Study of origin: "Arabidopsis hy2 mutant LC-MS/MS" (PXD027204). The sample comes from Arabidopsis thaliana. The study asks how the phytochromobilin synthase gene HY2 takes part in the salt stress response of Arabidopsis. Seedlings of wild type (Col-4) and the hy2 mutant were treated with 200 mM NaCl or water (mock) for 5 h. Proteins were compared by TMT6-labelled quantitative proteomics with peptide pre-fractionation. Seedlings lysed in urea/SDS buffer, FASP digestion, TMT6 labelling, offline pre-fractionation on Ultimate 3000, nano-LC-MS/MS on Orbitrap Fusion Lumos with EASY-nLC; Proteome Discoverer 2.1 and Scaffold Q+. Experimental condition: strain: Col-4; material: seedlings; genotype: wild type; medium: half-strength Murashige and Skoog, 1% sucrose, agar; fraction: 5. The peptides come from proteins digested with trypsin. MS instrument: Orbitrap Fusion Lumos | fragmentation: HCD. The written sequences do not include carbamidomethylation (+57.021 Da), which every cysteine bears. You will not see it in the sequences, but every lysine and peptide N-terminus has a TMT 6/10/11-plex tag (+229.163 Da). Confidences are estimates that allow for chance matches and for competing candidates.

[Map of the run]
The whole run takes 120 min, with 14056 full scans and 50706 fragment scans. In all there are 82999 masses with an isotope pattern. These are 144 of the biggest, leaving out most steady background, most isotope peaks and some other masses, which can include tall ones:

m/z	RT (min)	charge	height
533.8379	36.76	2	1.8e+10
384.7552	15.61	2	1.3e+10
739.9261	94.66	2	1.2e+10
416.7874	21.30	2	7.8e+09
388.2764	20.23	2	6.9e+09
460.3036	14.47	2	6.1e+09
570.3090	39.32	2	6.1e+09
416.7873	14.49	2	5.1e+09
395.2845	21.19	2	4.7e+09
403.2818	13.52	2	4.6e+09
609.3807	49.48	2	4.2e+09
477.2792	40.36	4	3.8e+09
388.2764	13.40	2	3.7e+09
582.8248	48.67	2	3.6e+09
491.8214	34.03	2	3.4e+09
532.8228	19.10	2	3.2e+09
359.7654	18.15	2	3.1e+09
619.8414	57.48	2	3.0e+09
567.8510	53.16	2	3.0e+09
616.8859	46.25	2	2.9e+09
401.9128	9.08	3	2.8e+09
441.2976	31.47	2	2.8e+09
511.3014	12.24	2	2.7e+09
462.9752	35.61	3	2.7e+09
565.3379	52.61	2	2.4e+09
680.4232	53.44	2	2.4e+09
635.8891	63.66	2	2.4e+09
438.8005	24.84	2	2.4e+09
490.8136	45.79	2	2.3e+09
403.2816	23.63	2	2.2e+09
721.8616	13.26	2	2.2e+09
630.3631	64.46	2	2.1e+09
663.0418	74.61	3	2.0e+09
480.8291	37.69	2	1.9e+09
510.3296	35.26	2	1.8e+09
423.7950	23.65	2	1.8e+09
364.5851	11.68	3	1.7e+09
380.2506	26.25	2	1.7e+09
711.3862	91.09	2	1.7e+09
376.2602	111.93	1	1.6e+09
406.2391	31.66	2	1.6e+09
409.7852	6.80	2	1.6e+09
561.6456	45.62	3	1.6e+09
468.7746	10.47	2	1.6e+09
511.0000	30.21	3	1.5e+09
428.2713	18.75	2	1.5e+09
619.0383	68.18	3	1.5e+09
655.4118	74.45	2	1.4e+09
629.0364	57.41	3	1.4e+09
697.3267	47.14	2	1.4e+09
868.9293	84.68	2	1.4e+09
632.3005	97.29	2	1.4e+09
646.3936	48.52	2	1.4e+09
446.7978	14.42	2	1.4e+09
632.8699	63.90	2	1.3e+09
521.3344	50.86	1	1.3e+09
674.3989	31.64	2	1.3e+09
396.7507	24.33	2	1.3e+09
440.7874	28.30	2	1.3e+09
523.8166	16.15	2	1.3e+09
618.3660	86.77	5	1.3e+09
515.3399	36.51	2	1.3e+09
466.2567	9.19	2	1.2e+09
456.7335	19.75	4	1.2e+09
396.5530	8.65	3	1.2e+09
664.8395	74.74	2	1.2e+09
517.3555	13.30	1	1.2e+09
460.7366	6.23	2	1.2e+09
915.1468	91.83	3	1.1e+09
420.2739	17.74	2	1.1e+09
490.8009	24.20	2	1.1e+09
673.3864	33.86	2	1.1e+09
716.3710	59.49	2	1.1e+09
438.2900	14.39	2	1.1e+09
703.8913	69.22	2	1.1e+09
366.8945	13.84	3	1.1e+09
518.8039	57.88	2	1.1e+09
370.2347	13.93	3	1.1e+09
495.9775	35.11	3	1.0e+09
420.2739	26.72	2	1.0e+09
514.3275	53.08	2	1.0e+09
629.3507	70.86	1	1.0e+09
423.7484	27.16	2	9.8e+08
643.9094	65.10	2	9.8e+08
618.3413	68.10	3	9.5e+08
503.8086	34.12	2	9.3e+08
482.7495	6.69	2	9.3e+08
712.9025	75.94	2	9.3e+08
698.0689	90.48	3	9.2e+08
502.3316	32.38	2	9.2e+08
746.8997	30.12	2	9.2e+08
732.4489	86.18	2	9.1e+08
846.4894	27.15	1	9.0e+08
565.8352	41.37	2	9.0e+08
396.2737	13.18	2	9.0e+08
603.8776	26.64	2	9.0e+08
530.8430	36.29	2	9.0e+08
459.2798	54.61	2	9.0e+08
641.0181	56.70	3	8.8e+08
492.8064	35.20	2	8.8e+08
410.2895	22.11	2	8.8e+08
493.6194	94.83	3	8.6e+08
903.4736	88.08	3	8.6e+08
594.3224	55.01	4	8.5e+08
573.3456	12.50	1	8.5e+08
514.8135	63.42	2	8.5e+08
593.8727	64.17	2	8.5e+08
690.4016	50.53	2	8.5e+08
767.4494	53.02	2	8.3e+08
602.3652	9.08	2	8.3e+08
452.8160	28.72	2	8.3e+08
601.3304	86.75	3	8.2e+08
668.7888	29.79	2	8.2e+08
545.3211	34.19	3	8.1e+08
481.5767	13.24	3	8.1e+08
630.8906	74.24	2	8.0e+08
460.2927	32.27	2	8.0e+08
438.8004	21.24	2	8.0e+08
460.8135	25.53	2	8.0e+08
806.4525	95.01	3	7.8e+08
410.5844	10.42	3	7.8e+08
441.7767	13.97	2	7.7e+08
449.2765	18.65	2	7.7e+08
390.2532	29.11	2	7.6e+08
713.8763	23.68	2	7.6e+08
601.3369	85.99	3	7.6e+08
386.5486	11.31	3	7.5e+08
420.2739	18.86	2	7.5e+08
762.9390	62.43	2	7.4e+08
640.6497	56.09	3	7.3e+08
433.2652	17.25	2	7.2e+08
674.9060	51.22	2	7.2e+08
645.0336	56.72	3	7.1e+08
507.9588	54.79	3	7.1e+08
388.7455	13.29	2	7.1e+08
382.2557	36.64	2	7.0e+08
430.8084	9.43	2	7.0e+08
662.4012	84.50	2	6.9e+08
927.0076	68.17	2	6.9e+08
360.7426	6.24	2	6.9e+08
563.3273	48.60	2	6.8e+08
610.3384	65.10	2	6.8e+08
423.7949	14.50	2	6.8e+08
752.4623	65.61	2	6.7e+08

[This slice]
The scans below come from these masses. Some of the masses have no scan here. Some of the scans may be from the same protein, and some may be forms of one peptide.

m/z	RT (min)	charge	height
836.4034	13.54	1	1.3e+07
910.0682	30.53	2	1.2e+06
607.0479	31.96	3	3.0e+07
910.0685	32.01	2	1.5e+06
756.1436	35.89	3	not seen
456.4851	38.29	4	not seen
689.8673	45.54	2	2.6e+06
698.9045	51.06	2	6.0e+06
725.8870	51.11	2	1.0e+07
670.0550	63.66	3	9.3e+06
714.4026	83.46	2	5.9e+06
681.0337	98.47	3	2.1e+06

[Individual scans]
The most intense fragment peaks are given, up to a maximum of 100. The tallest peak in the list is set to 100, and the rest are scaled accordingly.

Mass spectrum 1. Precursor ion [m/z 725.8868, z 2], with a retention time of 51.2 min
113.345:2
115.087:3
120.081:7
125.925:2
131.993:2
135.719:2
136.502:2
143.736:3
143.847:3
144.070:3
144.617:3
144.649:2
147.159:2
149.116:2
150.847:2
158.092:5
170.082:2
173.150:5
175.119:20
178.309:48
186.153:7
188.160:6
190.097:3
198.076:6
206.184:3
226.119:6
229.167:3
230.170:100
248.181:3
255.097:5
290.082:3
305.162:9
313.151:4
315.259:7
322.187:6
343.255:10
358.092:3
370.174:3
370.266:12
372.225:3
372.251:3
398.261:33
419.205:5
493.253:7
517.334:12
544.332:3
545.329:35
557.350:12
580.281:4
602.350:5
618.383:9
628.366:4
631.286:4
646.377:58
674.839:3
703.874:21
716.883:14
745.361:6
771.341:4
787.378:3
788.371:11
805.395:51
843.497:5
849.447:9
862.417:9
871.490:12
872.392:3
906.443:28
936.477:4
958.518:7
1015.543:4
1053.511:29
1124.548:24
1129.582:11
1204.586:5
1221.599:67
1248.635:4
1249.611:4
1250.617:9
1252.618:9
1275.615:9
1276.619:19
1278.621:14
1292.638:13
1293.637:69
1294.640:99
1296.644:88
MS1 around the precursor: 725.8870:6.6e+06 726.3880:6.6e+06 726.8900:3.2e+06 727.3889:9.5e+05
What each peak is: 120.08 is F immonium; 158.09 is y1-NH3; 175.12 is y1; 230.17 is tag ion; 305.16 is y2-NH3; 313.15 is int. PQS; 322.19 is y2; 370.17 is int. PQSG; 370.27 is a2; 398.26 is b2; 419.21 is y3-NH3; 493.25 is y4; 517.33 is a3; 545.33 is b3; 580.28 is y5; 618.38 is a4; 628.37 is b4-H2O; 631.29 is int. PQSGNF; 646.38 is b4; 716.88 is precursor-H2O^2+; 787.38 is y7-H2O; 788.37 is y7-NH3; 805.40 is y7; 843.50 is a6; 871.49 is b6; 906.44 is y8; 958.52 is b7; 1015.54 is b8; 1053.51 is y9; 1124.55 is y10; 1129.58 is b9
Peptide candidates: {"PAFTPQSGNFR": "high, 99%"}
Protein: Nucleolin 1 (NUCL1, Q9FVQ1)

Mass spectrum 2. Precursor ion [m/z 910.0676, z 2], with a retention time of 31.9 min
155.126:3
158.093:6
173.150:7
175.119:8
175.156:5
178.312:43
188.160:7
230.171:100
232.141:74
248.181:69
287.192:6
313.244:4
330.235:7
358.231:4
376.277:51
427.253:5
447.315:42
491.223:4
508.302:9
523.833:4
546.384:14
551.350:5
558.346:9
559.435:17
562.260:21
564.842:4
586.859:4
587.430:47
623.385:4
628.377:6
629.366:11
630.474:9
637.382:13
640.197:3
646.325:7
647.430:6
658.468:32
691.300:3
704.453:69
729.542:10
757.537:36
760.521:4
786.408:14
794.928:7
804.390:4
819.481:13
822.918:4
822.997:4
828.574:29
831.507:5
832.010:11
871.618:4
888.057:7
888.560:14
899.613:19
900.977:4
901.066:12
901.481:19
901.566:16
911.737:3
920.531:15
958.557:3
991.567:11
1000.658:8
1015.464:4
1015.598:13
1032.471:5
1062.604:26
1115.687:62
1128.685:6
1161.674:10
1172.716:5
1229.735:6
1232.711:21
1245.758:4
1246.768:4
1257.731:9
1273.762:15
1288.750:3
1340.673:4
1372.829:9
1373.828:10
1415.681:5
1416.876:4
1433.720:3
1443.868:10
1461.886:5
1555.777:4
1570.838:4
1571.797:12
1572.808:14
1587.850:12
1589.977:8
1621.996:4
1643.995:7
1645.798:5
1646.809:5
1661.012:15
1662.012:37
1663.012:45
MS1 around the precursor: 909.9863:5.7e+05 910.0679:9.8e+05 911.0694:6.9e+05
What each peak is: 230.17 is tag ion; 376.28 is y1; 447.32 is y2; 546.38 is y3; 558.35 is b7^2+; 559.44 is a1; 586.86 is b8^2+; 587.43 is b1; 628.38 is b9-H2O^2+; 630.47 is a2; 637.38 is b9^2+; 647.43 is y4; 658.47 is b2; 704.45 is y5; 729.54 is a3; 757.54 is b3; 819.48 is y6; 828.57 is b4; 871.62 is a5; 899.61 is b5; 901.07 is precursor-H2O^2+; 901.57 is precursor-H2O^2+ iso1; 920.53 is y7; 991.57 is y8; 1000.66 is b6; 1062.60 is y9; 1115.69 is b7; 1161.67 is y10; 1172.72 is b8; 1232.71 is y11; 1245.76 is a9; 1246.77 is a9 iso1; 1273.76 is b9; 1372.83 is b10; 1373.83 is b10 iso1; 1443.87 is b11
Peptide candidates: {"KAVAATN(deam)GTVAK": "high, 99%"}
Protein: Nucleolin 1 (NUCL1, Q9FVQ1)

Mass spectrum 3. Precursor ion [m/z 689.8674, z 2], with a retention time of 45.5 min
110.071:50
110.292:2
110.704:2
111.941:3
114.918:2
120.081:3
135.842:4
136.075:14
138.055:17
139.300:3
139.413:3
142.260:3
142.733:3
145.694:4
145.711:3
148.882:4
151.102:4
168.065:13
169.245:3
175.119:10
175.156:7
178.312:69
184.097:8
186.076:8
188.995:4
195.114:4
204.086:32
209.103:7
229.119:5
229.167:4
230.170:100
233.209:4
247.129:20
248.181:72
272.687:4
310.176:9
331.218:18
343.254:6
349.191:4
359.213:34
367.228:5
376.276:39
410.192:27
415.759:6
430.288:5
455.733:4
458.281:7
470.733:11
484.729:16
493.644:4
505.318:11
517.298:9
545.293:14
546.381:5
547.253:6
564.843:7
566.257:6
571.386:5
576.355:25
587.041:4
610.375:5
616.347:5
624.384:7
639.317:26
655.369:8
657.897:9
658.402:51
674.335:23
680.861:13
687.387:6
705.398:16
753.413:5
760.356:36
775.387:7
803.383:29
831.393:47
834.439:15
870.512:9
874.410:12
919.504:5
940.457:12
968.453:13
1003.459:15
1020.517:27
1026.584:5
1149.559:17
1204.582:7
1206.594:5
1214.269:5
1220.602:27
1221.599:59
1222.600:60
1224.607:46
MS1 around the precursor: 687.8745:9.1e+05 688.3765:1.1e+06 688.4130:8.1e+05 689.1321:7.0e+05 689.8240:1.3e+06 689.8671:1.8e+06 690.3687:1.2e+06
What each peak is: 230.17 is tag ion; 331.22 is a1; 359.21 is b1; 376.28 is y1; 505.32 is y2; 517.30 is a2; 545.29 is b2; 576.36 is y3; 674.34 is b3; 680.86 is precursor-H2O^2+; 687.39 is y4-H2O; 705.40 is y4; 775.39 is a4; 803.38 is b4; 834.44 is y5; 874.41 is b5; 1003.46 is b6; 1020.52 is y6
Peptide candidates: {"EWEEAEK": "high, 99%"}
Protein: Zinc finger CCCH domain-containing protein 51 (At5g06420, Q9FNG6) (or a close relative)

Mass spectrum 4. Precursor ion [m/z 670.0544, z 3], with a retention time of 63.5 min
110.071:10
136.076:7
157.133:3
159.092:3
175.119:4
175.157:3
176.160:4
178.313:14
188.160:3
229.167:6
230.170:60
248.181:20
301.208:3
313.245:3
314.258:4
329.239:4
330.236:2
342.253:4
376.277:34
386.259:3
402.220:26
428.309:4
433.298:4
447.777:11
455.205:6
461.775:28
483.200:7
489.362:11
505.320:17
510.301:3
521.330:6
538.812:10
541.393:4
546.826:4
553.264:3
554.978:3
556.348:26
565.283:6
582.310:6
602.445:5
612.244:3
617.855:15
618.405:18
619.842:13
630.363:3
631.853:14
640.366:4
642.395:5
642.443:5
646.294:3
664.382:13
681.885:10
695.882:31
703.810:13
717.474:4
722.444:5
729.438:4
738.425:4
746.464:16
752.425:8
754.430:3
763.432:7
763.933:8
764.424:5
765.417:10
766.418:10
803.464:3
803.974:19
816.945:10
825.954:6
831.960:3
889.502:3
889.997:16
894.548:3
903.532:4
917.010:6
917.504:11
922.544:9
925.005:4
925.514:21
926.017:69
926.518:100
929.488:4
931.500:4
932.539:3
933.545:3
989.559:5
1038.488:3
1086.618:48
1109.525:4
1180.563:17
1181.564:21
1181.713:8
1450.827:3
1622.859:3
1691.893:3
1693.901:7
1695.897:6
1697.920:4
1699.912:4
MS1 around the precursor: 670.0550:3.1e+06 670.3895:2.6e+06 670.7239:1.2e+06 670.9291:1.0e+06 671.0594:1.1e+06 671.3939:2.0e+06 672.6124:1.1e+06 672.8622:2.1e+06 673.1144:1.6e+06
What each peak is: 136.08 is Y immonium; 159.09 is W immonium; 230.17 is tag ion; 376.28 is y1; 402.22 is b2; 461.78 is b4^2+; 505.32 is y2; 510.30 is b5^2+; 538.81 is b6^2+; 565.28 is b3; 582.31 is int. PGWQI; 618.41 is y3; 631.85 is b7^2+; 664.38 is precursor-NH3^3+; 695.88 is b8^2+; 722.44 is y8^2+; 729.44 is y4-NH3; 746.46 is y4; 752.43 is b9^2+; 803.97 is y9^2+; 816.95 is b10^2+; 894.55 is a4; 922.54 is b4; 932.54 is y5; 933.55 is y5 iso1; 989.56 is y6; 1086.62 is y7
Peptide candidates: {"GDYKPGWQIEK": "high, 99%"}
Protein: Zinc finger CCCH domain-containing protein 51 (At5g06420, Q9FNG6) (or a close relative)

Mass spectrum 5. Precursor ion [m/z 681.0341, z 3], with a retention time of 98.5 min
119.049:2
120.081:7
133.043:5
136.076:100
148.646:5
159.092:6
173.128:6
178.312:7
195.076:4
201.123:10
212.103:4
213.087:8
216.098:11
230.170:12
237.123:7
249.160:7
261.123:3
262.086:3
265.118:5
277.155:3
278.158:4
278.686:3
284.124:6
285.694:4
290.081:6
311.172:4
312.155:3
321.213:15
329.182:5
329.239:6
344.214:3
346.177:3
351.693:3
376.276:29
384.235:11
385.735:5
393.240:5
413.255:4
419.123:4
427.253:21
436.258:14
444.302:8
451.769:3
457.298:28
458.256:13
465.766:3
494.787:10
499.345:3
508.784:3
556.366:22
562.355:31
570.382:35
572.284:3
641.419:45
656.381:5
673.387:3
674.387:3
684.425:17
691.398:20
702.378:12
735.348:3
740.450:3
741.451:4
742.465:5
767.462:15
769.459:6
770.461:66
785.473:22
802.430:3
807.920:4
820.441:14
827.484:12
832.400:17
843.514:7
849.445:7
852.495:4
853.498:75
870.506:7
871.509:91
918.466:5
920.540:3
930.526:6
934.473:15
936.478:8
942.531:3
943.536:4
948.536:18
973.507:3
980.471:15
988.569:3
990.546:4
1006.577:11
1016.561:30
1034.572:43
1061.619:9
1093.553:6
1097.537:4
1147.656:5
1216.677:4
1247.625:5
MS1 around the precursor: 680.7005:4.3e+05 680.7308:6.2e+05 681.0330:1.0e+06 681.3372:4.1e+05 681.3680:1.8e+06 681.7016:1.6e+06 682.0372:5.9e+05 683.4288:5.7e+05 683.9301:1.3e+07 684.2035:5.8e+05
What each peak is: 133.04 is C(cam) immonium; 136.08 is Y immonium; 159.09 is W immonium; 230.17 is tag ion; 311.17 is int. VQT-H2O; 329.18 is int. VQT; 344.21 is b1; 376.28 is y1; 419.12 is int. CEE; 457.30 is b2; 556.37 is b3; 562.36 is y2; 673.39 is y3-H2O; 684.43 is b4; 691.40 is y3; 767.46 is b5-H2O; 785.47 is b5; 802.43 is y4-H2O; 820.44 is y4; 849.45 is y11^2+; 920.54 is a6; 930.53 is b6-H2O; 948.54 is b6; 980.47 is y5; 1061.62 is b7; 1093.55 is y6
Peptide candidates: {"NLVQTYLCEEWK": "high, 99%"}
Protein: Probable ubiquitin-like-specific protease 2B (ULP2B, Q8L7S0)
Another precursor seems to contribute: TIPDYDYLPYFYSR (3+), giving 444.30 is b2; 572.28 is y4; 656.38 is b4; 735.35 is y5; 832.40 is y6; 934.47 is b6; 1097.54 is b7

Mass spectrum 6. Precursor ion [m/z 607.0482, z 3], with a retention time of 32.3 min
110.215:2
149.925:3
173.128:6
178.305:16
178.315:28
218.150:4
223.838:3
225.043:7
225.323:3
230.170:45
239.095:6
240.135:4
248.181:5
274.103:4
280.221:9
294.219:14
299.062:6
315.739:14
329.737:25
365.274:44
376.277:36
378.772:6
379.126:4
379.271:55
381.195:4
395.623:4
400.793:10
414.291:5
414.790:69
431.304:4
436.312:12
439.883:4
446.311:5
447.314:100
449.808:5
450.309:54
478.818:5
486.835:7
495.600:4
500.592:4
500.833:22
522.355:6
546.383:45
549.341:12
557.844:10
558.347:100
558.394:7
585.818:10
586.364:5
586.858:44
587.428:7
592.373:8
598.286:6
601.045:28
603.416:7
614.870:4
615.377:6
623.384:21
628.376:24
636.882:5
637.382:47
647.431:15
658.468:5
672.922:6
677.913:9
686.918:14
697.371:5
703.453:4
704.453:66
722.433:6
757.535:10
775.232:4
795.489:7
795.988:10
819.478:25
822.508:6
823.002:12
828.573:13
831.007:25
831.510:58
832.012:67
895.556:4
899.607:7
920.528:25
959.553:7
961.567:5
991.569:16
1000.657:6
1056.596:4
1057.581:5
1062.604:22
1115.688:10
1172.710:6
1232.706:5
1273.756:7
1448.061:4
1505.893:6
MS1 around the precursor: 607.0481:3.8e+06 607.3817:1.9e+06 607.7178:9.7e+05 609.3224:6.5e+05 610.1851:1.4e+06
Same neutral mass as scan 2, at another charge and at about the same time. Shared peaks include scan 2's y3, y4, y5, y6, y7, y8, y9 and y11.
What each peak is: 230.17 is tag ion; 274.10 is int. TN(deam)G; 294.22 is b1^2+; 329.74 is b2^2+; 376.28 is y1; 379.27 is b3^2+; 414.79 is b4^2+; 447.31 is y2; 450.31 is b5^2+; 500.83 is b6^2+; 546.38 is y3; 549.34 is b7-H2O^2+; 558.35 is b7^2+; 586.86 is b8^2+; 587.43 is b1; 601.05 is precursor-H2O^3+; 628.38 is b9-H2O^2+; 637.38 is b9^2+; 647.43 is y4; 658.47 is b2; 677.91 is b10-H2O^2+; 686.92 is b10^2+; 704.45 is y5; 722.43 is b11^2+; 757.54 is b3; 819.48 is y6; 828.57 is b4; 899.61 is b5; 920.53 is y7; 991.57 is y8; 1000.66 is b6; 1062.60 is y9; 1115.69 is b7; 1172.71 is b8; 1232.71 is y11; 1273.76 is b9
Peptide candidates: {"KAVAATN(deam)GTVAK": "high, 99%"}
Protein: Nucleolin 1 (NUCL1, Q9FVQ1)

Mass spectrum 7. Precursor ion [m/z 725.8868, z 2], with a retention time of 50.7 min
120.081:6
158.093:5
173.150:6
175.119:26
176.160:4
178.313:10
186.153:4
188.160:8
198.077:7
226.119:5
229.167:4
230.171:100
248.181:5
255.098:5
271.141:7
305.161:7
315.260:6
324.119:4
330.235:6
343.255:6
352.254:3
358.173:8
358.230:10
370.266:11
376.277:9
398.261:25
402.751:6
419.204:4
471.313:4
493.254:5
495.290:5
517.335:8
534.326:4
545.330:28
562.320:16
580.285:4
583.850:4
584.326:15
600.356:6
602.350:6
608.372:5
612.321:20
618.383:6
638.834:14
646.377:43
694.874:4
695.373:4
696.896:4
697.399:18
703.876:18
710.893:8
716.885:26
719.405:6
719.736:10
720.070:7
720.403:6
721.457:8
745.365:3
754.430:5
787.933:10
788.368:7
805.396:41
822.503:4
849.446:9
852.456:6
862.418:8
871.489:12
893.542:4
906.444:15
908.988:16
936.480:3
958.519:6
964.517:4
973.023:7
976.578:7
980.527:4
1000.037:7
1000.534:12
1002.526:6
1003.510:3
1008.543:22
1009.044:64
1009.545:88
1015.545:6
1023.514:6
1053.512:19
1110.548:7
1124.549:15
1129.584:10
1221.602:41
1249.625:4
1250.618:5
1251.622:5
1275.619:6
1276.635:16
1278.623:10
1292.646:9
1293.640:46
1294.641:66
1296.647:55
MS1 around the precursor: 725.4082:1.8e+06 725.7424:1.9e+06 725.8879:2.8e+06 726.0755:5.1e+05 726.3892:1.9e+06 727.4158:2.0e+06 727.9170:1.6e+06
Same precursor as scan 1. The peaks in common include scan 1's b9, y1, y4, y5, y7, y8, y9 and y10.
What each peak is: 120.08 is F immonium; 158.09 is y1-NH3; 175.12 is y1; 230.17 is tag ion; 305.16 is y2-NH3; 370.27 is a2; 398.26 is b2; 419.20 is y3-NH3; 493.25 is y4; 517.34 is a3; 545.33 is b3; 580.29 is y5; 618.38 is a4; 646.38 is b4; 716.89 is precursor-H2O^2+; 788.37 is y7-NH3; 805.40 is y7; 871.49 is b6; 906.44 is y8; 958.52 is b7; 1015.55 is b8; 1053.51 is y9; 1124.55 is y10; 1129.58 is b9
Peptide candidates: {"PAFTPQSGNFR": "high, 99%"}
Protein: Nucleolin 1 (NUCL1, Q9FVQ1)

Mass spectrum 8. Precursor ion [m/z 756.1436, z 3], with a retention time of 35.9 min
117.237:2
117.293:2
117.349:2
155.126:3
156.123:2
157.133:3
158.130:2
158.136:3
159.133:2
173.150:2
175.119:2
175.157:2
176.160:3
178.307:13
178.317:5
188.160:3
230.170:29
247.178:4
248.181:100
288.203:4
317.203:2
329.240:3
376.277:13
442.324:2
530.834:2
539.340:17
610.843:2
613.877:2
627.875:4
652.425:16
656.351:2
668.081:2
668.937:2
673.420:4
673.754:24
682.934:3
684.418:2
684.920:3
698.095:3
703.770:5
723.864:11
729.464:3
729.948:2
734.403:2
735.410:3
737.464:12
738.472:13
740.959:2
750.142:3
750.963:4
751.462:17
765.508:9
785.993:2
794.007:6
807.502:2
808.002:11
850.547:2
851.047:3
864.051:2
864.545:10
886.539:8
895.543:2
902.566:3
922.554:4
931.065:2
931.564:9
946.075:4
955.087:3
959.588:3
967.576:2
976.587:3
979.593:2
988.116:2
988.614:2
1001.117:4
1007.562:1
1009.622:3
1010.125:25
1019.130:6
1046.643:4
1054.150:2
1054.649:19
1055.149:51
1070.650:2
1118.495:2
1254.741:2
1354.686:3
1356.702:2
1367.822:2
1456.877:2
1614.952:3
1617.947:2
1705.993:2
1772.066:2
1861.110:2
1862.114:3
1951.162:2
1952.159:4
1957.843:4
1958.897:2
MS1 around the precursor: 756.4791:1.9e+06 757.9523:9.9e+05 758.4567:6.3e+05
What each peak is: nothing assigned
Peptide candidates: none found

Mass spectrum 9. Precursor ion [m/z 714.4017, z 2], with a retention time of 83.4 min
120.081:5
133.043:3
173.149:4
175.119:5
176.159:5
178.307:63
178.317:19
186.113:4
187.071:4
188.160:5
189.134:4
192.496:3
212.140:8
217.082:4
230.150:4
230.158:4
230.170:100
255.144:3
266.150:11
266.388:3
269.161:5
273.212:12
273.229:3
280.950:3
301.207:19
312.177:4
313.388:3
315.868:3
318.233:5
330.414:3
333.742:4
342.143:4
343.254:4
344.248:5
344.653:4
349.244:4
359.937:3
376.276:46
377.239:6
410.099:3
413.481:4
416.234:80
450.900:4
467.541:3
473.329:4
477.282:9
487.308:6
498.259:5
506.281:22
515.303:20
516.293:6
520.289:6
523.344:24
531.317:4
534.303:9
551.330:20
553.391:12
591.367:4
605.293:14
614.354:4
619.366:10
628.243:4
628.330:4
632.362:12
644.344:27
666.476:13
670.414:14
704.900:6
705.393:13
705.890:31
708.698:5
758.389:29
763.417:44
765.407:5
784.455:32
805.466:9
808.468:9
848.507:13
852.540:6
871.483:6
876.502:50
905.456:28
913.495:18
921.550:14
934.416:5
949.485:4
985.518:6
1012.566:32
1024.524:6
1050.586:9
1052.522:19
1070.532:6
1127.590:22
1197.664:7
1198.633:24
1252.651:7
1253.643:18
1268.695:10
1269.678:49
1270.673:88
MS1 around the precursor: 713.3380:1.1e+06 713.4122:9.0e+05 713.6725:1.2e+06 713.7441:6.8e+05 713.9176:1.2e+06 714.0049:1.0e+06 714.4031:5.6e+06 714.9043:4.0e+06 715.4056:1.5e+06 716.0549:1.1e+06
What each peak is: 120.08 is F immonium; 230.17 is tag ion; 273.21 is a1; 301.21 is b1; 376.28 is y1; 416.23 is b2; 487.31 is a3; 515.30 is b3; 523.34 is y2; 644.34 is b4; 670.41 is y3; 705.39 is precursor-H2O^2+; 705.89 is precursor-NH3^2+; 758.39 is b5; 784.46 is y4; 905.46 is b6; 913.50 is y5; 1012.57 is y6; 1024.52 is a7; 1052.52 is b7; 1127.59 is y7
Peptide candidates: {"ADVENFFK": "high, 99%"}
Protein: Nucleolin 1 (NUCL1, Q9FVQ1)

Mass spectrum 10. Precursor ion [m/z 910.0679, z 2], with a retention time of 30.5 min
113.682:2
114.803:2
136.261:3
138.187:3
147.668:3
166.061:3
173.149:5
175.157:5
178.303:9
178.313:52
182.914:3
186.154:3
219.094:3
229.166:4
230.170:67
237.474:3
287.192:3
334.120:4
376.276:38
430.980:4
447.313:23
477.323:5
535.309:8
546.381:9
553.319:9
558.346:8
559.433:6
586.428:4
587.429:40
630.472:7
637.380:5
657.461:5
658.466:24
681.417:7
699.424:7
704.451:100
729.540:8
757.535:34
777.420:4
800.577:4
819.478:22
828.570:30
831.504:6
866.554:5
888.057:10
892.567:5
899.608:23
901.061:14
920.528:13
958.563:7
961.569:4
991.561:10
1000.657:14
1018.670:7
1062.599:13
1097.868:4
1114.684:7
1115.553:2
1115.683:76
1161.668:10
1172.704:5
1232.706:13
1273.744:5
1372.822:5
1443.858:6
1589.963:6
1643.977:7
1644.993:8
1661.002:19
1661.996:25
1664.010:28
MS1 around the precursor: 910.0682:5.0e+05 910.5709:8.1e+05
The same precursor as scan 2. The peaks in common include that scan's y3, y5, y6, y7, y8, y9, y10 and y11.
What each peak is: 230.17 is tag ion; 376.28 is y1; 447.31 is y2; 546.38 is y3; 558.35 is b7^2+; 559.43 is a1; 587.43 is b1; 630.47 is a2; 637.38 is b9^2+; 658.47 is b2; 704.45 is y5; 729.54 is a3; 757.54 is b3; 800.58 is a4; 819.48 is y6; 828.57 is b4; 899.61 is b5; 901.06 is precursor-H2O^2+; 920.53 is y7; 991.56 is y8; 1000.66 is b6; 1062.60 is y9; 1115.68 is b7; 1161.67 is y10; 1172.70 is b8; 1232.71 is y11; 1273.74 is b9; 1372.82 is b10; 1443.86 is b11
Peptide candidates: {"KAVAATN(deam)GTVAK": "high, 99%"}
Protein: Nucleolin 1 (NUCL1, Q9FVQ1)

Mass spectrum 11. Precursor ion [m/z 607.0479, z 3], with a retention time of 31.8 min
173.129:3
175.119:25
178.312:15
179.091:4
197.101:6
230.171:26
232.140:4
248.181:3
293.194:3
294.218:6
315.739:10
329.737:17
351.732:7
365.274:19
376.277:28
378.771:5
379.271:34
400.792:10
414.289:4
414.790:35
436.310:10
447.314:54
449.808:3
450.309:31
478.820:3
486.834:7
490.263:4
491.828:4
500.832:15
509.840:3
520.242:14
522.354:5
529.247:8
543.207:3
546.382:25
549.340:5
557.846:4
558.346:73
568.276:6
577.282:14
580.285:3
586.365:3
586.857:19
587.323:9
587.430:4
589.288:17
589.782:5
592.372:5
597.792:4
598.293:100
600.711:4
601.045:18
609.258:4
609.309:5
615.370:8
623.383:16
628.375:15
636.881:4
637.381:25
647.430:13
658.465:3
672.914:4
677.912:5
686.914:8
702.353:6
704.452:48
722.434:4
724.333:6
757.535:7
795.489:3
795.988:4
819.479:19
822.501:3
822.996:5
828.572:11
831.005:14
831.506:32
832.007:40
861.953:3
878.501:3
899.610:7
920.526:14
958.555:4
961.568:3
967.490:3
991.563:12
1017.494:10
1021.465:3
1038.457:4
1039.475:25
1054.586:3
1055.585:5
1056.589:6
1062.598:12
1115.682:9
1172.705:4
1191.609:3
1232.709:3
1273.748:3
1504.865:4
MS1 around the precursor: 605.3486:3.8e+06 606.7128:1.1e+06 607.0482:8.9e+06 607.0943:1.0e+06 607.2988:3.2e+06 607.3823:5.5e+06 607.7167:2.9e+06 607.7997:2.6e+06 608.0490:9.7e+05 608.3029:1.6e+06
The same neutral mass as scan 10, in a different charge state. Recurring here: scan 10's y2, y3, y5, y6, y7, y8, y9 and y11.
What each peak is: 230.17 is tag ion; 294.22 is b1^2+; 329.74 is b2^2+; 376.28 is y1; 379.27 is b3^2+; 414.79 is b4^2+; 447.31 is y2; 450.31 is b5^2+; 491.83 is b6-H2O^2+; 500.83 is b6^2+; 546.38 is y3; 549.34 is b7-H2O^2+; 558.35 is b7^2+; 586.86 is b8^2+; 587.43 is b1; 601.05 is precursor-H2O^3+; 628.38 is b9-H2O^2+; 637.38 is b9^2+; 647.43 is y4; 658.47 is b2; 677.91 is b10-H2O^2+; 686.91 is b10^2+; 704.45 is y5; 722.43 is b11^2+; 757.54 is b3; 819.48 is y6; 828.57 is b4; 899.61 is b5; 920.53 is y7; 991.56 is y8; 1062.60 is y9; 1115.68 is b7; 1172.71 is b8; 1232.71 is y11; 1273.75 is b9
Peptide candidates: {"KAVAATN(deam)GTVAK": "high, 99%"}
Protein: Nucleolin 1 (NUCL1, Q9FVQ1)

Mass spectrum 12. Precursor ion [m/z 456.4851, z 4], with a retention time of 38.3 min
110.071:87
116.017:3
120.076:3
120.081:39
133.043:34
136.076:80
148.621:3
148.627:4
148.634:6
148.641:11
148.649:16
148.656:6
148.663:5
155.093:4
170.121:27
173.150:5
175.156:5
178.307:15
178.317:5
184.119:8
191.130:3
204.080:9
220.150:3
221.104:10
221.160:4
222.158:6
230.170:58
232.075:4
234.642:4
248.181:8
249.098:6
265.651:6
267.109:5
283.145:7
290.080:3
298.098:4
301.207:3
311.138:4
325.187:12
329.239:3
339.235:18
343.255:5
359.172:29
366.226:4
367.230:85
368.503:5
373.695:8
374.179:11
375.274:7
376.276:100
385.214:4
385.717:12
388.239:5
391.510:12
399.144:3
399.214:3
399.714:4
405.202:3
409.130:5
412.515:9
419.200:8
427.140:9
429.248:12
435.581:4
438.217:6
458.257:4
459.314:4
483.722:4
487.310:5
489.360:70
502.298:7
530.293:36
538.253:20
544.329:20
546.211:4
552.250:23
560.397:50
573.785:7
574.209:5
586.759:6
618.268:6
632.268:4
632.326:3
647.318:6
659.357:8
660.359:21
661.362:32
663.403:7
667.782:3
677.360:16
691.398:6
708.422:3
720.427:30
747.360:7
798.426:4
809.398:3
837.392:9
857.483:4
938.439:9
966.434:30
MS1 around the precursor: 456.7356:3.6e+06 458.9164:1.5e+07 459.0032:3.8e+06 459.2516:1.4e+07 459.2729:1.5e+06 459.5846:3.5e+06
What each peak is: 110.07 is H immonium; 120.08 is F immonium; 133.04 is C(cam) immonium; 136.08 is Y immonium; 184.12 is b1^2+; 204.08 is int. CA-CO; 230.17 is tag ion; 232.08 is int. CA; 249.10 is int. EH-H2O; 265.65 is b2^2+; 267.11 is int. EH; 283.15 is int. YF-CO; 290.08 is int. CE; 298.10 is int. HC; 311.14 is int. YF; 339.24 is a1; 367.23 is b1; 368.50 is b6^3+; 376.28 is y1; 409.13 is int. CEH-H2O; 419.20 is b4^2+; 427.14 is int. CEH; 429.25 is y5^2+; 483.72 is b5^2+; 489.36 is y2; 502.30 is a2; 530.29 is b2; 552.25 is b6^2+; 560.40 is y3; 573.79 is y7^2+; 574.21 is int. FCEH; 632.27 is b7^2+; 647.32 is y8^2+; 659.36 is b3-H2O; 667.78 is b8^2+; 677.36 is b3; 720.43 is y4; 809.40 is a4; 837.39 is b4; 857.48 is y5; 938.44 is a5; 966.43 is b5
Peptide candidates: {"HYFCEHCALK": "high, 99%"}
Protein: Zinc finger CCCH domain-containing protein 51 (At5g06420, Q9FNG6) (or a close relative)

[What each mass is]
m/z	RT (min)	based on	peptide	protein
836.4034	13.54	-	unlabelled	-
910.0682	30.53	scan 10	KAVAATN(deam)GTVAK	NUCL1
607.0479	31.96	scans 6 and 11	KAVAATN(deam)GTVAK	NUCL1
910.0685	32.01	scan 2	KAVAATN(deam)GTVAK	NUCL1
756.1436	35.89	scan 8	unlabelled	-
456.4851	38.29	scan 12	HYFCEHCALK	At5g06420 (or a close relative)
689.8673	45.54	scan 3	EWEEAEK	At5g06420 (or a close relative)
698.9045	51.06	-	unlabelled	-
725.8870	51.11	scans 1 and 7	PAFTPQSGNFR	NUCL1
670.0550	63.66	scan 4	GDYKPGWQIEK	At5g06420 (or a close relative)
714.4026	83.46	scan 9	ADVENFFK	NUCL1
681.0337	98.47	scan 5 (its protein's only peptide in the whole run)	NLVQTYLCEEWK	ULP2B (rests on one peptide)

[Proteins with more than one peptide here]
- Scans 1, 2, 6, 7, 9, 10 and 11: 3 peptides of Nucleolin 1 (NUCL1, Q9FVQ1). These scans cover residues 106-117, 311-318 and 382-392 of its 557 residues.
- Scans 3, 4 and 12: 3 peptides of Zinc finger CCCH domain-containing protein 51 (At5g06420, Q9FNG6). These scans cover residues 263-280 and 329-338 of its 378 residues. Each could also come from a close relative.